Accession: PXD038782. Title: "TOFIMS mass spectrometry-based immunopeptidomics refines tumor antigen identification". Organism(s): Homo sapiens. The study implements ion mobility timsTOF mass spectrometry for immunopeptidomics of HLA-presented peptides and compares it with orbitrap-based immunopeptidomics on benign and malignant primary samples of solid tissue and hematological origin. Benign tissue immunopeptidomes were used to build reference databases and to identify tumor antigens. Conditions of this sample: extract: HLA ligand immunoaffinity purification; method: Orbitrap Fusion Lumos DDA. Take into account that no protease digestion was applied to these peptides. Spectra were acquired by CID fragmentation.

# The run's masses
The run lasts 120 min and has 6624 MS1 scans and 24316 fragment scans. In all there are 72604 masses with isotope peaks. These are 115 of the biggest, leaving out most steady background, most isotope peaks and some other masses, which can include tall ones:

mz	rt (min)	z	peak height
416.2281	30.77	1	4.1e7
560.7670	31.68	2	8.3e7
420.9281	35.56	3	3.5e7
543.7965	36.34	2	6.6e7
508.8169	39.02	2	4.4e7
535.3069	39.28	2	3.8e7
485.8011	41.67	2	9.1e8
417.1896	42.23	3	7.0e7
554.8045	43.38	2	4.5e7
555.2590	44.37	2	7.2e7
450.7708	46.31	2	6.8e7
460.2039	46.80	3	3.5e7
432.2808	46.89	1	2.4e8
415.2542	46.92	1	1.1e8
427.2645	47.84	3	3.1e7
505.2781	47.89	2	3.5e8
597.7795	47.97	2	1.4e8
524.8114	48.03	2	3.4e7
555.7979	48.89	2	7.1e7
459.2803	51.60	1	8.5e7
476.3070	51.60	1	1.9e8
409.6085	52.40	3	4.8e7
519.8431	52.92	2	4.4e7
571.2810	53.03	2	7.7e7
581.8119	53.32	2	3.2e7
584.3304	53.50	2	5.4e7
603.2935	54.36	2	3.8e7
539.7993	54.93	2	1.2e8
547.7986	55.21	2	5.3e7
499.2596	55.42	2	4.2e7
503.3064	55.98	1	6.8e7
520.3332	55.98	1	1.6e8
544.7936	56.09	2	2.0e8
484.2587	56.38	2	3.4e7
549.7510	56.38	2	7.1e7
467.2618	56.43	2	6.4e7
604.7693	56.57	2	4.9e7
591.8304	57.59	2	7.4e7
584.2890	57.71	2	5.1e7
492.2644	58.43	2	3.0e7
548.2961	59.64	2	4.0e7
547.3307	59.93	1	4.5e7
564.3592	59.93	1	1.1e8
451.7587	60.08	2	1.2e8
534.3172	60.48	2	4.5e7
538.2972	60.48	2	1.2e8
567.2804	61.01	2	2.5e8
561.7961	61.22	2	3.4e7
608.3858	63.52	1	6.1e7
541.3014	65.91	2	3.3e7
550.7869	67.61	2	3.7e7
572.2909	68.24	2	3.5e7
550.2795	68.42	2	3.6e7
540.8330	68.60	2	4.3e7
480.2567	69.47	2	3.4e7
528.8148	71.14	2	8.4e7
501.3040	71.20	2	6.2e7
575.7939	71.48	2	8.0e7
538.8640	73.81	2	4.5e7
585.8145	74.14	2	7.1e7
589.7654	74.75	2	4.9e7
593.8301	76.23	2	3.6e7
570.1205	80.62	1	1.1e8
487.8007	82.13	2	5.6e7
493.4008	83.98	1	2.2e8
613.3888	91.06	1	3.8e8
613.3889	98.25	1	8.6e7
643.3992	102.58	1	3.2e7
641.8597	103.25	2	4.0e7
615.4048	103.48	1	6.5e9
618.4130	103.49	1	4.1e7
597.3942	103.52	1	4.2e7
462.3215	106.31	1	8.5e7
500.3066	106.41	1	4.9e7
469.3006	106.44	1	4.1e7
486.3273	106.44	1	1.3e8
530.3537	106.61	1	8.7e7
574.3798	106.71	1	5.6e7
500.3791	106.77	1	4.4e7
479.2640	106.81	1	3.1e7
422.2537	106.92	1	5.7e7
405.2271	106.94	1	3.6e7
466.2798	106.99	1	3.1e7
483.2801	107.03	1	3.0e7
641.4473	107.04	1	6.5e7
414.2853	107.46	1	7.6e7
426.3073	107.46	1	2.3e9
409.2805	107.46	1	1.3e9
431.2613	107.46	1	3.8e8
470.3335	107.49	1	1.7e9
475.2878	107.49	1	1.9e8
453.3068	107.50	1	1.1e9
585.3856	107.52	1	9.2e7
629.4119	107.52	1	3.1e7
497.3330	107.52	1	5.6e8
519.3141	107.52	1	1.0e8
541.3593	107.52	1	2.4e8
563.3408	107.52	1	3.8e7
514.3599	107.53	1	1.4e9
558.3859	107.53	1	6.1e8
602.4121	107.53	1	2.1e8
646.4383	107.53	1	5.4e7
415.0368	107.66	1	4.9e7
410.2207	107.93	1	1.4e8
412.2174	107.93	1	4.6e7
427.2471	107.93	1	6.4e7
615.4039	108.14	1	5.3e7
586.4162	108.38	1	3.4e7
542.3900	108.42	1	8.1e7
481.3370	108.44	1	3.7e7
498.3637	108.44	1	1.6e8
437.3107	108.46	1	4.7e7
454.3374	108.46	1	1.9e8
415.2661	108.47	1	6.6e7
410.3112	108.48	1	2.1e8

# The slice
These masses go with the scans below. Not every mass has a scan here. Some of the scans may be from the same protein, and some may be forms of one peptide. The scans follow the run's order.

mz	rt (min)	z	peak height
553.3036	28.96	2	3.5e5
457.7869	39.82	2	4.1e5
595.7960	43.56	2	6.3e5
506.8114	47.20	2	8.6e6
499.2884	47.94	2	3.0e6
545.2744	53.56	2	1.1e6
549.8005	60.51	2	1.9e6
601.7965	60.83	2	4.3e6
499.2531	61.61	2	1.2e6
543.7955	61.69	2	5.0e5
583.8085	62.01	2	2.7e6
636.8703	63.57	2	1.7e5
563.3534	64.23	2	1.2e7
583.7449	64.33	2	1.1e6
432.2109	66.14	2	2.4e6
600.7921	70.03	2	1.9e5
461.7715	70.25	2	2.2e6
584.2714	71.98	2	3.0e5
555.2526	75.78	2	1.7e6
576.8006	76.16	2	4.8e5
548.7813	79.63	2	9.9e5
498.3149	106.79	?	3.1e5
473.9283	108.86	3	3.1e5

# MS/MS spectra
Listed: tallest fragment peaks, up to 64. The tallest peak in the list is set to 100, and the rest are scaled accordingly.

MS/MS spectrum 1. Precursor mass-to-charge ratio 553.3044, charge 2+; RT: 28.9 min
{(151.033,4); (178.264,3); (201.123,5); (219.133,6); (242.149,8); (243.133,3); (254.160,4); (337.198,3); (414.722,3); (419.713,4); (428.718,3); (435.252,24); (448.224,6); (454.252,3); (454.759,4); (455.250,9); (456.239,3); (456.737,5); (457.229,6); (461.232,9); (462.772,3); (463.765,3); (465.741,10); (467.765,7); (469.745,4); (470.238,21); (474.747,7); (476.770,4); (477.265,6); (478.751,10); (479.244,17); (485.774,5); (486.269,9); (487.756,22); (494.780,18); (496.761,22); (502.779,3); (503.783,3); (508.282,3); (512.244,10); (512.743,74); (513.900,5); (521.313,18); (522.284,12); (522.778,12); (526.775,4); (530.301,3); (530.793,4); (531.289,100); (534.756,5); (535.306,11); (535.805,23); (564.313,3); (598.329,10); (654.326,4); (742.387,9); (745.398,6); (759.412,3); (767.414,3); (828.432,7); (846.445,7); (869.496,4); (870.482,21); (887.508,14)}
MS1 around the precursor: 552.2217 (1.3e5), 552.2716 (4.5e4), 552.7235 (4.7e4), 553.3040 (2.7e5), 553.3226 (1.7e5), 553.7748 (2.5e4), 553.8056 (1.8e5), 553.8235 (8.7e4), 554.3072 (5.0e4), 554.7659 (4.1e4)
Annotated peaks: [(454.252, "y7^2+"), (502.779, "y8^2+"), (598.329, "b5"), (745.398, "b6"), (846.445, "b7"), (487.756, "b8^2+"), (242.149, "y2-H2O"), (243.133, "y2-NH3"), (337.198, "b3-H2O"), (828.432, "b7-H2O"), (414.722, "b7-H2O^2+"), (478.751, "b8-H2O^2+"), (479.244, "b8-NH3^2+")]
Top candidate: TPRKDFTQL
Probability correct: 90%
Close rivals: n/a
Protein: Mitogen-activated protein kinase 13 (MAPK13, O15264)

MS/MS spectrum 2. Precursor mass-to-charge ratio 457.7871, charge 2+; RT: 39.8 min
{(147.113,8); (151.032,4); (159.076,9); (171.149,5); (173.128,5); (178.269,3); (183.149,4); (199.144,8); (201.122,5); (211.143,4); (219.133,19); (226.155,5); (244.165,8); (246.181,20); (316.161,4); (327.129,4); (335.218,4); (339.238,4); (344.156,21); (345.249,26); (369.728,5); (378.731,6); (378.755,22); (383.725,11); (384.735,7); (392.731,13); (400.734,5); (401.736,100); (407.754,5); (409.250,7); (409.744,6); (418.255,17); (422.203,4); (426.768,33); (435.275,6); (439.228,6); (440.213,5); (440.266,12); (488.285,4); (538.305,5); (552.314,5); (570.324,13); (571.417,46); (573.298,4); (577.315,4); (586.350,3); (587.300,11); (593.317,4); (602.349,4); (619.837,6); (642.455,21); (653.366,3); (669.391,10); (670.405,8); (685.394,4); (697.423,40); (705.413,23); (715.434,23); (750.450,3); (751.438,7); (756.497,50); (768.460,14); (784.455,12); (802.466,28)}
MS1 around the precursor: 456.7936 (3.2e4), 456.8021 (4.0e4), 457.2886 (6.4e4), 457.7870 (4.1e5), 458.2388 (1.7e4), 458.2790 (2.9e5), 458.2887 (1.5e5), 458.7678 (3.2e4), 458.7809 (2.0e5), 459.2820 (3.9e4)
Annotated peaks: [(147.113, "y1"), (246.181, "y2"), (345.249, "y3"), (571.417, "y5"), (642.455, "y6"), (756.497, "y7"), (378.755, "y7^2+"), (159.076, "b2"), (344.156, "b4"), (570.324, "b6"), (669.391, "b7"), (768.460, "b8"), (327.129, "b4-NH3"), (439.228, "b5-H2O"), (440.213, "b5-NH3"), (552.314, "b6-H2O"), (750.450, "b8-H2O"), (751.438, "b8-NH3"), (316.161, "a4")]
Top candidate: GTNALLVVK
Probability correct: 99%
Close rivals: n/a
Protein: RNA polymerase II-associated factor 1 homolog (PAF1, Q8N7H5)

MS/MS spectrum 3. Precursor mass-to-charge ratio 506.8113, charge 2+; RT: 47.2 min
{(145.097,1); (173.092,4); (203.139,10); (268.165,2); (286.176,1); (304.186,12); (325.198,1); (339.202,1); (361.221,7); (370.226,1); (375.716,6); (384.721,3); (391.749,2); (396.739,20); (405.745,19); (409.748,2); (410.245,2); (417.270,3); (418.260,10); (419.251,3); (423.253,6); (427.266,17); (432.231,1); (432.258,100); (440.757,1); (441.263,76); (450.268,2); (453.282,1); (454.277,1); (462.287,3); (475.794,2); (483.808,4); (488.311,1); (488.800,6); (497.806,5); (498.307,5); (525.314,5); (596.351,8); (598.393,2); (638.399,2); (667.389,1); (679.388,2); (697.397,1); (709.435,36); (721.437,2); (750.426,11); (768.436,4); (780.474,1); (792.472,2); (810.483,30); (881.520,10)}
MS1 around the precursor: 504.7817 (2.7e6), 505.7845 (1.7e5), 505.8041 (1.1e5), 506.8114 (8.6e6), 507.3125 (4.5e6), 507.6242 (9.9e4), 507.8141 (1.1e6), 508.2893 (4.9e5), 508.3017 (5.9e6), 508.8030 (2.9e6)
Annotated peaks: [(203.139, "y2"), (304.186, "y3"), (417.270, "y4"), (488.311, "y5"), (325.198, "b3"), (525.314, "b5"), (596.351, "b6"), (709.435, "b7"), (810.483, "b8"), (405.745, "b8^2+"), (881.520, "b9"), (441.263, "b9^2+"), (286.176, "y3-H2O"), (462.287, "y9-H2O^2+"), (792.472, "b8-H2O"), (396.739, "b8-H2O^2+"), (432.258, "b9-H2O^2+"), (497.806, "precursor-H2O^2+"), (145.097, "internal-TA-CO"), (173.092, "internal-TA"), (454.277, "internal-PRTV"), (638.399, "internal-PRTVAL"), (498.307, "precursor-H2O^2+ isotope")]
Top candidate: APRTVALTAL
Probability correct: 99%
Close rivals: n/a
Protein: HLA class II histocompatibility antigen, DP beta 1 chain (HLA-DPB1, P04440)

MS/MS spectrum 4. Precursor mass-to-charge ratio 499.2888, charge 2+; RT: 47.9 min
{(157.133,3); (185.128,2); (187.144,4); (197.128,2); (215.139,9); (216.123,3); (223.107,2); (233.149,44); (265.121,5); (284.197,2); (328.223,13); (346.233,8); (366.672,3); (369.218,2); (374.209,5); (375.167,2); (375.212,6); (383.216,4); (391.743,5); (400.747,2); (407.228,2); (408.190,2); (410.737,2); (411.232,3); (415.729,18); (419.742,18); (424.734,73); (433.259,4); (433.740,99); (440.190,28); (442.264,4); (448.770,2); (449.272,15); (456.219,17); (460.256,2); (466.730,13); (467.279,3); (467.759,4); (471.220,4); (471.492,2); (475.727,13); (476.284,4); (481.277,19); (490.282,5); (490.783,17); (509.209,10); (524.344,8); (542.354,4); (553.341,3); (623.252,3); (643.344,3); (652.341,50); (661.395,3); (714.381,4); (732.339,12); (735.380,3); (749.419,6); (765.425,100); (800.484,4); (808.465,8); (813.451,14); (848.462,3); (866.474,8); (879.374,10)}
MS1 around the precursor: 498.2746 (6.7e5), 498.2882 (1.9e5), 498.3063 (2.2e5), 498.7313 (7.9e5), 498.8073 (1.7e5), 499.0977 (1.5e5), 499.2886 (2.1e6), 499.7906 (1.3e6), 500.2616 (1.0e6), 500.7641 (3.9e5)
Annotated peaks: [(233.149, "y2"), (346.233, "y3"), (542.354, "y5"), (456.219, "b4"), (652.341, "b6"), (765.425, "b7"), (383.216, "b7^2+"), (866.474, "b8"), (433.740, "b8^2+"), (215.139, "y2-H2O"), (328.223, "y3-H2O"), (524.344, "y5-H2O"), (374.209, "b7-H2O^2+"), (848.462, "b8-H2O"), (424.734, "b8-H2O^2+"), (490.282, "precursor-H2O^2+"), (197.128, "internal-PV")]
Top candidate: SPRDPVLTL
Probability correct: 85%
Close rivals: n/a
Protein: Ankyrin repeat and LEM domain-containing protein 2 (ANKLE2, Q86XL3)
Probable second peptide in the scan: AIVAYGLYK (2+, m/z 499.29): b2 185.128, b3 284.197, y5 643.344, y6 714.381, y7 813.451

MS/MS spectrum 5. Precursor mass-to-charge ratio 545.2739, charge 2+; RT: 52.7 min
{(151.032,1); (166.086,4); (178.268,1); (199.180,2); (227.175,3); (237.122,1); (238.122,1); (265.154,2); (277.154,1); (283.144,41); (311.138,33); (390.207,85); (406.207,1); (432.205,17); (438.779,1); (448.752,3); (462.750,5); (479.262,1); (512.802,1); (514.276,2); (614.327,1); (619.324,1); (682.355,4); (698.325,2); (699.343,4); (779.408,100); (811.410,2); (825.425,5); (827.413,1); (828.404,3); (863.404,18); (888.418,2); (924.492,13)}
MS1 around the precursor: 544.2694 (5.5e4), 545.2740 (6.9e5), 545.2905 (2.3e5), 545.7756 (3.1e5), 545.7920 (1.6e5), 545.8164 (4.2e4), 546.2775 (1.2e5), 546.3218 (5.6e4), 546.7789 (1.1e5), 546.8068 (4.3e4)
Annotated peaks: [(166.086, "y1"), (237.122, "y2"), (682.355, "y6"), (779.408, "y7"), (390.207, "y7^2+"), (311.138, "b2"), (283.144, "a2"), (614.327, "internal-PPKGYA")]
Top candidate: YFPPKGYAF
Probability correct: 98%
Close rivals: n/a
Protein: Cytoplasmic polyadenylation element-binding protein 2 (CPEB2, Q7Z5Q1) (or a close relative)

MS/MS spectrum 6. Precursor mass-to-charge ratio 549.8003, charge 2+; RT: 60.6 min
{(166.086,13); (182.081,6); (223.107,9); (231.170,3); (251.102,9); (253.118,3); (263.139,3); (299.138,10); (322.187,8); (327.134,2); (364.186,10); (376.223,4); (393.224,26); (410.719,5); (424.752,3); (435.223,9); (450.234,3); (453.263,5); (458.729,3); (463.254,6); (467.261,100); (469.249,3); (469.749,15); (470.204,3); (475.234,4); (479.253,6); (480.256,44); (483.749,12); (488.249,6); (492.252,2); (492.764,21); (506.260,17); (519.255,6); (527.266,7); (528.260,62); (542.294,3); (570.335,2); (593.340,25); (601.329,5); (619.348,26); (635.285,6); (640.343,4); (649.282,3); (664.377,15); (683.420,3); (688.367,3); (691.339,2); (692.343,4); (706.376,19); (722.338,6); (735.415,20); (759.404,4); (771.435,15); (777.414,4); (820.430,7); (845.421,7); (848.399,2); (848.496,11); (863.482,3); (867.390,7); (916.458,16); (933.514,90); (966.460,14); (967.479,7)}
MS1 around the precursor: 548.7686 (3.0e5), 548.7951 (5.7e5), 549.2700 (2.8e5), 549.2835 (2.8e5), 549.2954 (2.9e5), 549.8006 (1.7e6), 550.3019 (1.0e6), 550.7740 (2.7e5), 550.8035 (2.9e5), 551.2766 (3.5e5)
Annotated peaks: [(166.086, "y1"), (322.187, "y2"), (393.224, "y3"), (480.256, "y4"), (593.340, "y5"), (664.377, "y6"), (735.415, "y7"), (848.496, "y8"), (424.752, "y8^2+"), (251.102, "b2"), (364.186, "b3"), (435.223, "b4"), (506.260, "b5"), (619.348, "b6"), (706.376, "b7"), (777.414, "b8"), (933.514, "b9"), (467.261, "b9^2+"), (488.249, "b5-H2O"), (601.329, "b6-H2O"), (688.367, "b7-H2O"), (759.404, "b8-H2O"), (223.107, "a2")]
Top candidate: SYIAAISARF
Probability correct: 99%
Close rivals: n/a
Protein: Cytoplasmic polyadenylation element-binding protein 2 (CPEB2, Q7Z5Q1) (or a close relative)
Probable second peptide in the scan: VYIDQTM(ox)VL (2+, m/z 549.28): y2 231.170, b2 263.139, b3 376.223, y4 479.253, y6 722.338, b7 867.390, b8 966.460

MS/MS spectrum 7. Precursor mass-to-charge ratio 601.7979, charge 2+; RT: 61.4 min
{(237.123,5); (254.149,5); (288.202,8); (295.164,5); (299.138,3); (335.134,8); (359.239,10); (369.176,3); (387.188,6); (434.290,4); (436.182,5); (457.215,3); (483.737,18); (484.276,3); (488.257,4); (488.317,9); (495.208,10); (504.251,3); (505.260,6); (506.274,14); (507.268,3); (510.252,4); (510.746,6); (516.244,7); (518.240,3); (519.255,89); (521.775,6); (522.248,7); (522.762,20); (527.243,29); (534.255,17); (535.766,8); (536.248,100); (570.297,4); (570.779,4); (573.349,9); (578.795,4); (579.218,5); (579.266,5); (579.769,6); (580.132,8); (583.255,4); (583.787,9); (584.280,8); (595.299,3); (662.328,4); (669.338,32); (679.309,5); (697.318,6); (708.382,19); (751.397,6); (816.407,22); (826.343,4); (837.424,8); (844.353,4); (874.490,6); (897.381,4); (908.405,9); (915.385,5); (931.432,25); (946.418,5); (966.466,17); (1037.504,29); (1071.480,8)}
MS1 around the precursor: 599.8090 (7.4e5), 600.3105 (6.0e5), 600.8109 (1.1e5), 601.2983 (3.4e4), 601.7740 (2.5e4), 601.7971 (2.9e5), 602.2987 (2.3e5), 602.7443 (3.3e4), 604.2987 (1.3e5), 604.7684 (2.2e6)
Annotated peaks: [(288.202, "y2"), (359.239, "y3"), (506.274, "y4"), (669.338, "y5"), (816.407, "y6"), (931.432, "y7"), (522.762, "y8^2+"), (387.188, "b4"), (534.255, "b5"), (697.318, "b6"), (844.353, "b7"), (915.385, "b8"), (536.248, "b9^2+"), (457.215, "y7-H2O^2+"), (254.149, "b3-H2O"), (369.176, "b4-H2O"), (516.244, "b5-H2O"), (679.309, "b6-H2O"), (826.343, "b7-H2O"), (897.381, "b8-H2O"), (527.243, "b9-H2O^2+")]
Top candidate: GTLDFYM(ox)ARL
Probability correct: 99%
Close rivals: n/a
Protein: SWI/SNF-related matrix-associated actin-dependent regulator of chromatin subfamily E member 1-related (HMG20B, Q9P0W2)
Probable second peptide in the scan: RYQFIEEAF (2+, m/z 601.80): y2 237.123, y4 495.208, b4 595.299, b5 708.382, b6 837.424, b7 966.466, b8 1037.504

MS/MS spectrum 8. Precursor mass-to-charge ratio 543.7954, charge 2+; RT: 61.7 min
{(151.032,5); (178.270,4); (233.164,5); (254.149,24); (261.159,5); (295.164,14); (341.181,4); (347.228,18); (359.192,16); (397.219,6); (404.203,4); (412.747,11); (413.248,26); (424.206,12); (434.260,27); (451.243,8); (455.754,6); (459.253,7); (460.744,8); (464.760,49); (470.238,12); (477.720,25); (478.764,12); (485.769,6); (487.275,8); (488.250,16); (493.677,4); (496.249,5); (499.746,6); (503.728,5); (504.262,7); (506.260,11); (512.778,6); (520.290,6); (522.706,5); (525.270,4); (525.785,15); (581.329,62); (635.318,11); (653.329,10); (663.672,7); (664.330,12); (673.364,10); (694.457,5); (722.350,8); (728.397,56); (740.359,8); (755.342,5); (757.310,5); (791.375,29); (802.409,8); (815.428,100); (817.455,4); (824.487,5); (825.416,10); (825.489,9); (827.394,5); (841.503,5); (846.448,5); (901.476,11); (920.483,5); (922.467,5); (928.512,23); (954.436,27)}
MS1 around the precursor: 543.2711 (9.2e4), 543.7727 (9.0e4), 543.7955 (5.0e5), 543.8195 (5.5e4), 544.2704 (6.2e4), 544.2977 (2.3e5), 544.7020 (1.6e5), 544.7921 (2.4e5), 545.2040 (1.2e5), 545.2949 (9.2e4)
Annotated peaks: [(347.228, "y3"), (434.260, "y4"), (581.329, "y5"), (728.397, "y6"), (815.428, "y7"), (928.512, "y8"), (464.760, "y8^2+"), (359.192, "b4"), (506.260, "b5"), (653.329, "b6"), (740.359, "b7"), (827.394, "b8"), (455.754, "y8-H2O^2+"), (254.149, "b3-H2O"), (341.181, "b4-H2O"), (488.250, "b5-H2O"), (635.318, "b6-H2O"), (722.350, "b7-H2O"), (922.467, "b9-H2O")]
Top candidate: GTISFFSSLK
Probability correct: 99%
Close rivals: n/a
Protein: Transmembrane 9 superfamily member 1 (TM9SF1, O15321)

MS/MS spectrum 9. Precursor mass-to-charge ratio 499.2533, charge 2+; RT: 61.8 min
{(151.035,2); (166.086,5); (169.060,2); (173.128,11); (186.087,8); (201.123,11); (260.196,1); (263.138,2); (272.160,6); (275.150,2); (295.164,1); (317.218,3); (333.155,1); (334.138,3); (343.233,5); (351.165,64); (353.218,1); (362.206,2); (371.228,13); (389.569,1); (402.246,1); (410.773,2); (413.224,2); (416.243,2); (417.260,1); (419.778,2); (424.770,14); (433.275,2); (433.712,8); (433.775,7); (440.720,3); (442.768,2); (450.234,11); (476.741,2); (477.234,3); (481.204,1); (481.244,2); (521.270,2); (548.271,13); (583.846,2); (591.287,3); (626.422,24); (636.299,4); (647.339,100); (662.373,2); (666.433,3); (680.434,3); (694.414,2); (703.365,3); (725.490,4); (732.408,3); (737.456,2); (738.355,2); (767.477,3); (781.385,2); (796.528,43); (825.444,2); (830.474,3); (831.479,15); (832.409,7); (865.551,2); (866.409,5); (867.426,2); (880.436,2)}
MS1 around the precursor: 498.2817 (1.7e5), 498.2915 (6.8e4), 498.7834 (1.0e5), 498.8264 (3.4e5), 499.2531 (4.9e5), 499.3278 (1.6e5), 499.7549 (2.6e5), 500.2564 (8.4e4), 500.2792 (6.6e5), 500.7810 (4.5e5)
Annotated peaks: [(166.086, "y1"), (351.165, "y3"), (450.234, "y4"), (521.270, "y5"), (636.299, "y6"), (263.138, "b2"), (362.206, "b3"), (477.234, "b4"), (548.271, "b5"), (647.339, "b6"), (333.155, "y3-H2O"), (334.138, "y3-NH3"), (186.087, "internal-GQ")]
Top candidate: VYVDAVGQF
Probability correct: 99%
Close rivals: n/a
Protein: Centrosomal protein of 104 kDa (CEP104, O60308)
Probable second peptide in the scan: TVAVPLVGKL (2+, m/z 498.83): b2 201.123, y2 260.196, b3 272.160, y3 317.218, b4 371.228, y6 626.422, b7 680.434, y7 725.490, b8 737.456, y8 796.528, b9 865.551

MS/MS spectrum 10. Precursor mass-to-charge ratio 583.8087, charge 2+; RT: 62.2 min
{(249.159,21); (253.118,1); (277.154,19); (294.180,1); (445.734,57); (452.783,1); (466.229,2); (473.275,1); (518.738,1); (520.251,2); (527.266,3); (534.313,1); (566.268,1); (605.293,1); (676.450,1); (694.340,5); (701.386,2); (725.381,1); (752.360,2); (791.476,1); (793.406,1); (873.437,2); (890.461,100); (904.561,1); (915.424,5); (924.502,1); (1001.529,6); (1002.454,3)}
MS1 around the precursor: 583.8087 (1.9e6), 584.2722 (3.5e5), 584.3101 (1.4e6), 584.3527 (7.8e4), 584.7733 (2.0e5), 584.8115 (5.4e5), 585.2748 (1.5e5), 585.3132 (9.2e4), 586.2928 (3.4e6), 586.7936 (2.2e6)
Annotated peaks: [(294.180, "y2"), (466.229, "y4"), (694.340, "y6"), (793.406, "y7"), (890.461, "y8"), (445.734, "y8^2+"), (527.266, "y9^2+"), (277.154, "b2"), (473.275, "b4"), (701.386, "b6"), (873.437, "b8"), (1001.529, "b9"), (249.159, "a2")]
Top candidate: IYPVDLGDKF
Probability correct: 99%
Close rivals: n/a
Protein: DNA-directed RNA polymerases I, II, and III subunit RPABC3 (POLR2H, P52434)

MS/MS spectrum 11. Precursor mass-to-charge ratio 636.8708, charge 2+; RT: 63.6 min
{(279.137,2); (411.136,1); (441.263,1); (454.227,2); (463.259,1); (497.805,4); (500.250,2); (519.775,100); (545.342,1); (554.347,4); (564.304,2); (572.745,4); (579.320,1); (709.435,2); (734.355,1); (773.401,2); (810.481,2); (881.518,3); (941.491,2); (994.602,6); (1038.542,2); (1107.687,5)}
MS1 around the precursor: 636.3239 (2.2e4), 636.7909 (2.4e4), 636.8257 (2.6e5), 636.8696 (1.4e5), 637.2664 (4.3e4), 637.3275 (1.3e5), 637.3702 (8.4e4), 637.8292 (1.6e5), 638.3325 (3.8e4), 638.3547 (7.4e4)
Against scan 3, this peptide measures about 260.12 Da heavier. Recurring here: that scan's b7, b8, b9 and b9^2+. Moved by the same mass: scan 3's y2 to 463.259 (y4 here), y3 to 564.304 (y5 here).
Annotated peaks: [(279.137, "y2"), (463.259, "y4"), (564.304, "y5"), (709.435, "b7"), (810.481, "b8"), (881.518, "b9"), (441.263, "b9^2+"), (994.602, "b10"), (497.805, "b10^2+"), (1107.687, "b11"), (554.347, "b11^2+"), (579.320, "b6-NH3"), (545.342, "b11-H2O^2+")]
Top candidate: APRTVALTALLM(ox)
Probability correct: 90%
Close rivals: n/a
Protein: HLA class II histocompatibility antigen, DP beta 1 chain (HLA-DPB1, P04440)

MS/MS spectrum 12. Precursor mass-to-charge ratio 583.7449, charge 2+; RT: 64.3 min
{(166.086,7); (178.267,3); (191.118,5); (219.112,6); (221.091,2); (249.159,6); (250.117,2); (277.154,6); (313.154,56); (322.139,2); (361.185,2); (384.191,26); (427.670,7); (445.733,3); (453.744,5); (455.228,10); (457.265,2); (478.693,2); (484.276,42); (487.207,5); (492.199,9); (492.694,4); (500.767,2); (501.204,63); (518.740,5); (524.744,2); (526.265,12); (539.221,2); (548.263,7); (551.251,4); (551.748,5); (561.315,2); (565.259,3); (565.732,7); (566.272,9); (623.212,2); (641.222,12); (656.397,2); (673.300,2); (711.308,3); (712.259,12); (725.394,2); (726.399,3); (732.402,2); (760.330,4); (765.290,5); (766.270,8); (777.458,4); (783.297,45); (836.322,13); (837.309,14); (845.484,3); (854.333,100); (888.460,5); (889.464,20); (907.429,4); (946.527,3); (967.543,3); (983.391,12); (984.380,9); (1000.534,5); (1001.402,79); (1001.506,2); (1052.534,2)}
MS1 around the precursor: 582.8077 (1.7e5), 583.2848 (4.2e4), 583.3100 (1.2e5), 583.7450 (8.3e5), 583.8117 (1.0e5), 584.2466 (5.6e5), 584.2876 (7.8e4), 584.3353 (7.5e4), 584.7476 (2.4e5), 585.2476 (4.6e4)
Annotated peaks: [(166.086, "y1"), (313.154, "y2"), (384.191, "y3"), (455.228, "y4"), (526.265, "y5"), (673.300, "y6"), (760.330, "y7"), (641.222, "b5"), (712.259, "b6"), (783.297, "b7"), (854.333, "b8"), (1001.402, "b9"), (623.212, "b5-H2O"), (765.290, "b7-H2O"), (766.270, "b7-NH3"), (836.322, "b8-H2O"), (837.309, "b8-NH3"), (983.391, "b9-H2O"), (984.380, "b9-NH3"), (551.748, "precursor-CH4SO^2+"), (191.118, "internal-AF-CO"), (219.112, "internal-AF"), (361.185, "internal-AAAF")]
Top candidate: EYNSM(ox)AAAFF
Probability correct: 99%
Close rivals: n/a
Protein: H(+)/Cl(-) exchange transporter 7 (CLCN7, P51798)

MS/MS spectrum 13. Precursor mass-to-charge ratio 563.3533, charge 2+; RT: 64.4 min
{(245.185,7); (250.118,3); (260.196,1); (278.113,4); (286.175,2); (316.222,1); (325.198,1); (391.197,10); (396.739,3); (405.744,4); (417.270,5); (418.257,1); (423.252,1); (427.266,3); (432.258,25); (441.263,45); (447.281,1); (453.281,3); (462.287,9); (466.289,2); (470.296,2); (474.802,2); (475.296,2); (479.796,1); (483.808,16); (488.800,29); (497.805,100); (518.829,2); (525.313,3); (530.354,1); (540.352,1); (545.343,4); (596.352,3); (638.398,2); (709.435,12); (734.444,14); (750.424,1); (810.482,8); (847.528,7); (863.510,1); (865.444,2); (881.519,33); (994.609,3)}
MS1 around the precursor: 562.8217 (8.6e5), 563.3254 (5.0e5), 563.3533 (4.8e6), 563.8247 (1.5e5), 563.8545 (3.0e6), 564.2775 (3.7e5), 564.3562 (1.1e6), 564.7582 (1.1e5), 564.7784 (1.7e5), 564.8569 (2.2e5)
Against scan 3, this peptide measures about 113.08 Da heavier. The peaks in common include scan 3's b3, b5, b6, b7, b8, b8^2+, b9 and b9^2+. Moved by the same mass: that scan's y2 to 316.222 (y3 here), y3 to 417.270 (y4 here), y4 to 530.354 (y5 here).
Annotated peaks: [(245.185, "y2"), (316.222, "y3"), (417.270, "y4"), (530.354, "y5"), (325.198, "b3"), (525.313, "b5"), (596.352, "b6"), (709.435, "b7"), (810.482, "b8"), (405.744, "b8^2+"), (881.519, "b9"), (441.263, "b9^2+"), (994.609, "b10"), (497.805, "b10^2+"), (518.829, "y10-H2O^2+"), (396.739, "b8-H2O^2+"), (863.510, "b9-H2O"), (432.258, "b9-H2O^2+"), (488.800, "b10-H2O^2+"), (286.175, "internal-ALT"), (638.398, "internal-PRTVAL")]
Top candidate: APRTVALTALL
Probability correct: 99%
Close rivals: n/a
Protein: HLA class II histocompatibility antigen, DP beta 1 chain (HLA-DPB1, P04440)

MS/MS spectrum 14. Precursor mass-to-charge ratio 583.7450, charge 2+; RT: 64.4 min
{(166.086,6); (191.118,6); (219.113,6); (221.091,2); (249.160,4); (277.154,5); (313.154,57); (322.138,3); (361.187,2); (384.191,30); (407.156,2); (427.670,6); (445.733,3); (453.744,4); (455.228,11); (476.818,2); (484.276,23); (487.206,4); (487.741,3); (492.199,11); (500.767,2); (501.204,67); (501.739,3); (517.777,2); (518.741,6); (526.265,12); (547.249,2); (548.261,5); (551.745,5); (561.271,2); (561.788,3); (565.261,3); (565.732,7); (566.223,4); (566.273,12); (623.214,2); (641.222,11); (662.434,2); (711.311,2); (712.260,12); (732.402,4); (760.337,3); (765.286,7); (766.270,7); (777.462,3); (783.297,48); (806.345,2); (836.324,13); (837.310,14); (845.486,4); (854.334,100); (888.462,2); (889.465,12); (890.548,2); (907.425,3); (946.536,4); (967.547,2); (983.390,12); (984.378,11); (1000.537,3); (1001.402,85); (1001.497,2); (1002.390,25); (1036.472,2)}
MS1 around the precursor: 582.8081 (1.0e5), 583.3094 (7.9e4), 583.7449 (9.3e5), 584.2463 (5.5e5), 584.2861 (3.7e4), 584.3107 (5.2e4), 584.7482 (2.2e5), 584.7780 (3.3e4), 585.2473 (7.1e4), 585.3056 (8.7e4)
The same precursor as scan 12 and at about the same time. Recurring here: scan 12's b8, b9, y1, y2, y3, y4, y5 and y7.
Annotated peaks: [(166.086, "y1"), (313.154, "y2"), (384.191, "y3"), (455.228, "y4"), (526.265, "y5"), (760.337, "y7"), (407.156, "b3"), (641.222, "b5"), (712.260, "b6"), (783.297, "b7"), (854.334, "b8"), (1001.402, "b9"), (623.214, "b5-H2O"), (765.286, "b7-H2O"), (766.270, "b7-NH3"), (836.324, "b8-H2O"), (837.310, "b8-NH3"), (983.390, "b9-H2O"), (984.378, "b9-NH3"), (551.745, "precursor-CH4SO^2+"), (191.118, "internal-AF-CO"), (219.113, "internal-AF"), (361.187, "internal-AAAF")]
Top candidate: EYNSM(ox)AAAFF
Probability correct: 99%
Close rivals: n/a
Protein: H(+)/Cl(-) exchange transporter 7 (CLCN7, P51798)

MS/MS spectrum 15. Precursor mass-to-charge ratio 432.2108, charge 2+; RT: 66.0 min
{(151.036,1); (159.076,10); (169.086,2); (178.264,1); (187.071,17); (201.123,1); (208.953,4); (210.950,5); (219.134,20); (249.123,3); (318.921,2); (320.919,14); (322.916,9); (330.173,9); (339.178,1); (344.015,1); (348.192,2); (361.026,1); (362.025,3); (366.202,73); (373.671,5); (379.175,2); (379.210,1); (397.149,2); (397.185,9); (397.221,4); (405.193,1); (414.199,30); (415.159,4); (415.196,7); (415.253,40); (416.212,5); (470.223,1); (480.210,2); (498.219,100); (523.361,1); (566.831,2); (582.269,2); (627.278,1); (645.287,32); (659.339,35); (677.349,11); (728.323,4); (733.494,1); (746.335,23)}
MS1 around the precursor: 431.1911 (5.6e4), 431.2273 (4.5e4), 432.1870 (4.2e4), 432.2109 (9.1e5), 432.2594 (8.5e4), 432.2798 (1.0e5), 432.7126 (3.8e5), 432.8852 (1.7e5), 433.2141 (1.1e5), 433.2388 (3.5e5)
Annotated peaks: [(219.134, "y2"), (366.202, "y3"), (677.349, "y6"), (187.071, "b2"), (498.219, "b5"), (645.287, "b6"), (746.335, "b7"), (201.123, "y2-H2O"), (348.192, "y3-H2O"), (659.339, "y6-H2O"), (480.210, "b5-H2O"), (627.278, "b6-H2O"), (728.323, "b7-H2O"), (159.076, "a2"), (470.223, "a5"), (249.123, "internal-FT")]
Top candidate: DAPDVFTV
Probability correct: 99%
Close rivals: n/a
Protein: Protein mono-ADP-ribosyltransferase PARP4 (PARP4, Q9UKK3)

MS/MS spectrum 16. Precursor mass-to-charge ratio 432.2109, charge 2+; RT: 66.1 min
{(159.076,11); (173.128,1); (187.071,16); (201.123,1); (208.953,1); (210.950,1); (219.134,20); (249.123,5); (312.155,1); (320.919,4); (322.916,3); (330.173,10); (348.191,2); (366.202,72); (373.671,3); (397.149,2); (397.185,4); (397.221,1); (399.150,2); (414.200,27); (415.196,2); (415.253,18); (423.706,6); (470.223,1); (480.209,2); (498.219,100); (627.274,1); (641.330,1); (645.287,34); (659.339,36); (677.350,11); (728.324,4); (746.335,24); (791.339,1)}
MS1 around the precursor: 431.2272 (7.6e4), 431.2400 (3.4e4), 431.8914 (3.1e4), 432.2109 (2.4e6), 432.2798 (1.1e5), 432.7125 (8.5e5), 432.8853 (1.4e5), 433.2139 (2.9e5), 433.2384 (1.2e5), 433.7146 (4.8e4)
Same precursor as scan 15 and at about the same time. Recurring here: scan 15's b2, b5, b6, b7, y2, y3 and y6.
Annotated peaks: [(219.134, "y2"), (366.202, "y3"), (677.350, "y6"), (187.071, "b2"), (399.150, "b4"), (498.219, "b5"), (645.287, "b6"), (746.335, "b7"), (201.123, "y2-H2O"), (348.191, "y3-H2O"), (659.339, "y6-H2O"), (480.209, "b5-H2O"), (627.274, "b6-H2O"), (728.324, "b7-H2O"), (159.076, "a2"), (470.223, "a5"), (249.123, "internal-FT"), (312.155, "internal-PDV")]
Top candidate: DAPDVFTV
Probability correct: 99%
Close rivals: n/a
Protein: Protein mono-ADP-ribosyltransferase PARP4 (PARP4, Q9UKK3)

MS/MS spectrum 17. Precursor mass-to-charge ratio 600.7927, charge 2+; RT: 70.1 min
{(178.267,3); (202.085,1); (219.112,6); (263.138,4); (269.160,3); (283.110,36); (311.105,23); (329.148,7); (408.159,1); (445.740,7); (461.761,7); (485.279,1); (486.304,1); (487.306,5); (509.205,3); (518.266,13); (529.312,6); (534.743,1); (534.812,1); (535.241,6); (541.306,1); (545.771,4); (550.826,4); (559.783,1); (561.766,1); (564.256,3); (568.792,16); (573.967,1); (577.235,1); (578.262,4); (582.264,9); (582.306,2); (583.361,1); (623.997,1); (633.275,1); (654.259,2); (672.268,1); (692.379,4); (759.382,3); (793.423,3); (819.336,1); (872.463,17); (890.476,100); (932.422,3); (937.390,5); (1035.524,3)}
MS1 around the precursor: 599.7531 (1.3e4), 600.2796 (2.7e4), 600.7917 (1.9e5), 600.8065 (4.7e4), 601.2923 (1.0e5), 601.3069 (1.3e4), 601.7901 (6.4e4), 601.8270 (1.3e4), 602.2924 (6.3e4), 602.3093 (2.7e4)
Annotated peaks: [(269.160, "y2"), (529.312, "y4"), (692.379, "y5"), (793.423, "y6"), (890.476, "y7"), (445.740, "y7^2+"), (311.105, "b2"), (408.159, "b3"), (509.205, "b4"), (672.268, "b5"), (819.336, "b6"), (932.422, "b7"), (535.241, "b8^2+"), (872.463, "y7-H2O"), (1035.524, "y8-H2O"), (518.266, "y8-H2O^2+"), (654.259, "b5-H2O"), (283.110, "a2"), (568.792, "precursor-CH4SO^2+"), (759.382, "internal-PTYFLH")]
Top candidate: M(ox)YPTYFLHL
Probability correct: 99%
Close rivals: n/a
Protein: Tubby protein homolog (TUB, P50607)

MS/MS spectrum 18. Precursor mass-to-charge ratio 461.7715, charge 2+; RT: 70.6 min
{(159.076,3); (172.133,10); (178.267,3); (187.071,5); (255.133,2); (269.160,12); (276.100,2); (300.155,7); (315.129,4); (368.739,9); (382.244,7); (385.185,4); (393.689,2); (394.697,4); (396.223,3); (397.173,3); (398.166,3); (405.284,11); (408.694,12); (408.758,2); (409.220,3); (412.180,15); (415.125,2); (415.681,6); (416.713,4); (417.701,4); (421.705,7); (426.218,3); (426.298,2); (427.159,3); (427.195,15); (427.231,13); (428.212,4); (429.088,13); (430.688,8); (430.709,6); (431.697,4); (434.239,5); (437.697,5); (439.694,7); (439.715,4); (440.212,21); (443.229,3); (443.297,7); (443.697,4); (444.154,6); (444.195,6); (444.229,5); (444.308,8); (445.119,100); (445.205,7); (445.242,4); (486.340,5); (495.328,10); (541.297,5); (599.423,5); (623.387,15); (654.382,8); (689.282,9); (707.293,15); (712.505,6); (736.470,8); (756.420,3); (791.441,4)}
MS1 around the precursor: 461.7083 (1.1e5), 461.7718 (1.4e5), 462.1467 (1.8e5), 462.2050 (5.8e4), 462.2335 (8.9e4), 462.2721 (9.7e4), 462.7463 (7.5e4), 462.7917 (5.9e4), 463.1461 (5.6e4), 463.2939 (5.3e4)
Annotated peaks: [(269.160, "y2"), (382.244, "y3"), (495.328, "y4"), (623.387, "y5"), (736.470, "y6"), (368.739, "y6^2+"), (187.071, "b2"), (300.155, "b3"), (428.212, "b4"), (541.297, "b5"), (654.382, "b6"), (791.441, "b7"), (396.223, "b7^2+"), (159.076, "a2")]
Top candidate: DALQILHI
Probability correct: 99%
Close rivals: n/a
Protein: TOG array regulator of axonemal microtubules protein 1 (TOGARAM1, Q9Y4F4)

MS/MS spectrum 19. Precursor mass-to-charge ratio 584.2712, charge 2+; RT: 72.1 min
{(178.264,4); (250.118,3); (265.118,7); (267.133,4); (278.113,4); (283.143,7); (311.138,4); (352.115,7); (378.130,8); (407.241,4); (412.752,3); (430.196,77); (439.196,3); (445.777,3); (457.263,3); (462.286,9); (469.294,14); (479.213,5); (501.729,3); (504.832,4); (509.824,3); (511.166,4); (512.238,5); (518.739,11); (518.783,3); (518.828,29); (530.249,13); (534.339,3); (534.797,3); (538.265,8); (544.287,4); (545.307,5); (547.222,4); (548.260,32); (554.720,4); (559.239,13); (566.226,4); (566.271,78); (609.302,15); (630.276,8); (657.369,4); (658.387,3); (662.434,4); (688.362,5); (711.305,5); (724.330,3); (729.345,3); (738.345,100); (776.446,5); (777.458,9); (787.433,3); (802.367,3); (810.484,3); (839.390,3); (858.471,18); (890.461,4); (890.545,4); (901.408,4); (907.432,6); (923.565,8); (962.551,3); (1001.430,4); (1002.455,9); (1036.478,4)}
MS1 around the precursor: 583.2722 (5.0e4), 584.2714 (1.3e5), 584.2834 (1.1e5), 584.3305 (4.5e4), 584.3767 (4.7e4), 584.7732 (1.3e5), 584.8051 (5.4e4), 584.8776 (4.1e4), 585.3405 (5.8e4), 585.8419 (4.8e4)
Annotated peaks: [(267.133, "y2"), (430.196, "y3"), (559.239, "y4"), (630.276, "y5"), (729.345, "y6"), (311.138, "b2"), (439.196, "b3"), (538.265, "b4"), (609.302, "b5"), (738.345, "b6"), (901.408, "b7"), (1002.455, "b8"), (839.390, "y7-H2O"), (283.143, "a2"), (265.118, "internal-YT")]
Top candidate: FYQVAEYTF
Probability correct: 99%
Close rivals: n/a
Protein: N-acylglucosamine 2-epimerase (RENBP, P51606)
Probable second peptide in the scan: FYAELYHII (2+, m/z 584.81): y4 545.307, y5 658.387, y6 787.433, y7 858.471

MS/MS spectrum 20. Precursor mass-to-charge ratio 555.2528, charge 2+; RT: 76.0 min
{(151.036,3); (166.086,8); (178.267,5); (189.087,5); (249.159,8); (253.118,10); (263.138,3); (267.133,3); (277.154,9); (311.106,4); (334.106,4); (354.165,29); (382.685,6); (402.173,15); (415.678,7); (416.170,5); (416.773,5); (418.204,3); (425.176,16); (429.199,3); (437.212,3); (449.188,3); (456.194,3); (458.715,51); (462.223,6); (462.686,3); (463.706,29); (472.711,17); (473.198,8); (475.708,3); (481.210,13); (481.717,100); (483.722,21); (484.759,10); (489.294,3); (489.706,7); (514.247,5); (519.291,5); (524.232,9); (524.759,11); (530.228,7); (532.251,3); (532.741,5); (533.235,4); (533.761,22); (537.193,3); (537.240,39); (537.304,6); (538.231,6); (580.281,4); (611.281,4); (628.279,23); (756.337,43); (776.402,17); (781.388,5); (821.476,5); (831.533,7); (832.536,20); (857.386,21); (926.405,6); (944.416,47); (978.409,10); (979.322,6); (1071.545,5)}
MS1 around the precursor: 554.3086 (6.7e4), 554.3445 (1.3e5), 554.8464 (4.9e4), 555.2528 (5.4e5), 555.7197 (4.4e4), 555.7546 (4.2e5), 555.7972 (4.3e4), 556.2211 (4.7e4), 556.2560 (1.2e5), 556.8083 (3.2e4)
Annotated peaks: [(166.086, "y1"), (253.118, "y2"), (354.165, "y3"), (311.106, "b2"), (481.210, "b4"), (628.279, "b5"), (756.337, "b6"), (857.386, "b7"), (944.416, "b8"), (611.281, "y5-H2O"), (781.388, "y7-H2O"), (926.405, "b8-H2O")]
Top candidate: M(ox)YGLFQTSF
Probability correct: 99%
Close rivals: n/a
Protein: Transmembrane 9 superfamily member 3 (TM9SF3, Q9HD45)

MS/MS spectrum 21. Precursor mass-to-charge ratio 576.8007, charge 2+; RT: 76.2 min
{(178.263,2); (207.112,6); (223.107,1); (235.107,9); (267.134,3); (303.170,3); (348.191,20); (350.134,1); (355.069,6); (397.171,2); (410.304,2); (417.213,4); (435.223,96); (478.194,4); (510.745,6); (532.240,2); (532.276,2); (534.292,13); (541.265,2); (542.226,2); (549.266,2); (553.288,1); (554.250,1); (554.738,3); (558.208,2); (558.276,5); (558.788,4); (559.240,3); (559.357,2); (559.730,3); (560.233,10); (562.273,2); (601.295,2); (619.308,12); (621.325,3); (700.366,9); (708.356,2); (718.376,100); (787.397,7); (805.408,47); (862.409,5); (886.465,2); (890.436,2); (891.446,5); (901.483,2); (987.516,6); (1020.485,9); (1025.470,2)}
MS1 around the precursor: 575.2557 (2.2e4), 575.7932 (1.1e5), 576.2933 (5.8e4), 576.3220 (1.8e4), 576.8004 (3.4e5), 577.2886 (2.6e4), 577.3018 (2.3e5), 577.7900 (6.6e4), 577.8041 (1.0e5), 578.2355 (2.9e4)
Annotated peaks: [(267.134, "y2"), (435.223, "y4"), (534.292, "y5"), (621.325, "y6"), (708.356, "y7"), (805.408, "y8"), (235.107, "b2"), (348.191, "b3"), (532.276, "b5"), (619.308, "b6"), (718.376, "b7"), (886.465, "b9"), (987.516, "b10"), (417.213, "y4-H2O"), (787.397, "y8-H2O"), (601.295, "b6-H2O"), (700.366, "b7-H2O"), (207.112, "a2")]
Top candidate: SFIPSSVPATF
Probability correct: 99%
Close rivals: n/a
Protein: AP-2 complex subunit beta (AP2B1, P63010)

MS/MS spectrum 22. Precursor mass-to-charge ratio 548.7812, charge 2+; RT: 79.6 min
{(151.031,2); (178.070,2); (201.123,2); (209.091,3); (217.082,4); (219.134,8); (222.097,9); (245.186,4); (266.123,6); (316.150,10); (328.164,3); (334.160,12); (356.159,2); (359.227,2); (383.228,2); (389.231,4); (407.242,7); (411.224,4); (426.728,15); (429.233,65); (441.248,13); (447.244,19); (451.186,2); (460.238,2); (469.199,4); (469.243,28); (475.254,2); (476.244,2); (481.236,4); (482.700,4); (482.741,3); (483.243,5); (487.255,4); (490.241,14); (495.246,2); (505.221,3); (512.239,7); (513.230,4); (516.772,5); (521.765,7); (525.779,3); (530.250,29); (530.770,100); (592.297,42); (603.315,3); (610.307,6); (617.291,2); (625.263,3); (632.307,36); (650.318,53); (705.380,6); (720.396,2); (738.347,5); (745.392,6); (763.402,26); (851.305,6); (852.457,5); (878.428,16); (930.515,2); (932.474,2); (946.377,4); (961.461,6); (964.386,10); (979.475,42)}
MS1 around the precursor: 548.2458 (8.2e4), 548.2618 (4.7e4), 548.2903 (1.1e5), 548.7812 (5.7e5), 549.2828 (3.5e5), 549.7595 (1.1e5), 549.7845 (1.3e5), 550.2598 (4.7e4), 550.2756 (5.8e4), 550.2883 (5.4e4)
Annotated peaks: [(219.134, "y2"), (334.160, "y3"), (447.244, "y4"), (610.307, "y5"), (487.255, "b4"), (650.318, "b5"), (763.402, "b6"), (878.428, "b7"), (979.475, "b8"), (201.123, "y2-H2O"), (316.150, "y3-H2O"), (429.233, "y4-H2O"), (592.297, "y5-H2O"), (705.380, "y6-H2O"), (209.091, "b2-H2O"), (356.159, "b3-H2O"), (469.243, "b4-H2O"), (632.307, "b5-H2O"), (745.392, "b6-H2O"), (961.461, "b8-H2O"), (217.082, "internal-DT")]
Top candidate: EPFLYIDTV
Probability correct: 99%
Close rivals: n/a
Protein: Transmembrane protein 176B (TMEM176B, Q3YBM2)

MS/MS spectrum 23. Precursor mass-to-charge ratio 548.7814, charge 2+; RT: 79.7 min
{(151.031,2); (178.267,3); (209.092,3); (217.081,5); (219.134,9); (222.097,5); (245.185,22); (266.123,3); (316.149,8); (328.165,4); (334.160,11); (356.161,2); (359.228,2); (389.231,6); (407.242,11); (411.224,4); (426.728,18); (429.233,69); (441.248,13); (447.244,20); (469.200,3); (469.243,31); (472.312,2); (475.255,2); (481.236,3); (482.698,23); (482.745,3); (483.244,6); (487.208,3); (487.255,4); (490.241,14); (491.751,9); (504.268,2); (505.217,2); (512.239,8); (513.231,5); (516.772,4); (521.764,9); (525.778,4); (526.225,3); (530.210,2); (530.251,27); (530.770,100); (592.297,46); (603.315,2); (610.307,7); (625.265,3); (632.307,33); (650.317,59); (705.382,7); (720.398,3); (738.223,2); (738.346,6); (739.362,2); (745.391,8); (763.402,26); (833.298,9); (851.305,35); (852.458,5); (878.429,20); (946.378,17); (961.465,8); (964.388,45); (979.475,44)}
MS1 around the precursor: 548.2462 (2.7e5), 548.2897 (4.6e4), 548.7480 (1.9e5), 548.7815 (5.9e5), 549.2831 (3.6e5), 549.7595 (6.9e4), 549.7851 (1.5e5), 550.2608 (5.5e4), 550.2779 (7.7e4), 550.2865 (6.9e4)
The same precursor as scan 22 and at about the same time. The peaks in common include that scan's b5, b6, b7, b8, y2, y3, y4 and y5.
Annotated peaks: [(219.134, "y2"), (334.160, "y3"), (447.244, "y4"), (610.307, "y5"), (487.255, "b4"), (650.317, "b5"), (763.402, "b6"), (878.429, "b7"), (979.475, "b8"), (316.149, "y3-H2O"), (429.233, "y4-H2O"), (592.297, "y5-H2O"), (705.382, "y6-H2O"), (209.092, "b2-H2O"), (356.161, "b3-H2O"), (469.243, "b4-H2O"), (632.307, "b5-H2O"), (745.391, "b6-H2O"), (961.465, "b8-H2O"), (217.081, "internal-DT")]
Top candidate: EPFLYIDTV
Probability correct: 99%
Close rivals: n/a
Protein: Transmembrane protein 176B (TMEM176B, Q3YBM2)

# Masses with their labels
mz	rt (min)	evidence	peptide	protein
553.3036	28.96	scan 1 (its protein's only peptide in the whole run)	TPRKDFTQL	MAPK13 (rests on one peptide)
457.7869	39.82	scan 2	GTNALLVVK	PAF1
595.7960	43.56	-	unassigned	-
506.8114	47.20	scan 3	APRTVALTAL	HLA-DPB1
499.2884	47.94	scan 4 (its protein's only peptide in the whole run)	SPRDPVLTL	ANKLE2 (rests on one peptide)
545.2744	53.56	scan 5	YFPPKGYAF	CPEB2 (or a close relative)
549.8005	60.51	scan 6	SYIAAISARF	CPEB2 (or a close relative)
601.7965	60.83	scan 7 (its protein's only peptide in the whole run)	GTLDFYM(ox)ARL	HMG20B (rests on one peptide)
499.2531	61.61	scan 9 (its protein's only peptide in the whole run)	VYVDAVGQF	CEP104 (rests on one peptide)
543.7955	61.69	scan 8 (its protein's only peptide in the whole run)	GTISFFSSLK	TM9SF1 (rests on one peptide)
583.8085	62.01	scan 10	IYPVDLGDKF	POLR2H
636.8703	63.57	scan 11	APRTVALTALLM(ox)	HLA-DPB1
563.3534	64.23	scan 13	APRTVALTALL	HLA-DPB1
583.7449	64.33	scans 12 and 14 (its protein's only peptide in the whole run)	EYNSM(ox)AAAFF	CLCN7 (rests on one peptide)
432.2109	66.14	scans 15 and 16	DAPDVFTV	PARP4
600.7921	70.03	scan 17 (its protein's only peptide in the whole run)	M(ox)YPTYFLHL	TUB (rests on one peptide)
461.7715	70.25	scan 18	DALQILHI	TOGARAM1
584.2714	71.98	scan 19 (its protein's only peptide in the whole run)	FYQVAEYTF	RENBP (rests on one peptide)
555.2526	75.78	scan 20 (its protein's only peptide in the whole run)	M(ox)YGLFQTSF	TM9SF3 (rests on one peptide)
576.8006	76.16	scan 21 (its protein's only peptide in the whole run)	SFIPSSVPATF	AP2B1 (rests on one peptide)
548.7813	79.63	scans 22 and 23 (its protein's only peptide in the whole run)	EPFLYIDTV	TMEM176B (rests on one peptide)
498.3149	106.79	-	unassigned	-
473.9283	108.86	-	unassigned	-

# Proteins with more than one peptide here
- Scans 3, 11 and 13: 3 peptides of HLA class II histocompatibility antigen, DP beta 1 chain (HLA-DPB1, P04440). These scans cover residues 9-20 of its 258 residues.
- Scans 5 and 6: 2 peptides of Cytoplasmic polyadenylation element-binding protein 2 (CPEB2, Q7Z5Q1). These scans cover residues 371-379 and 494-503 of its 589 residues. Each could also come from a close relative.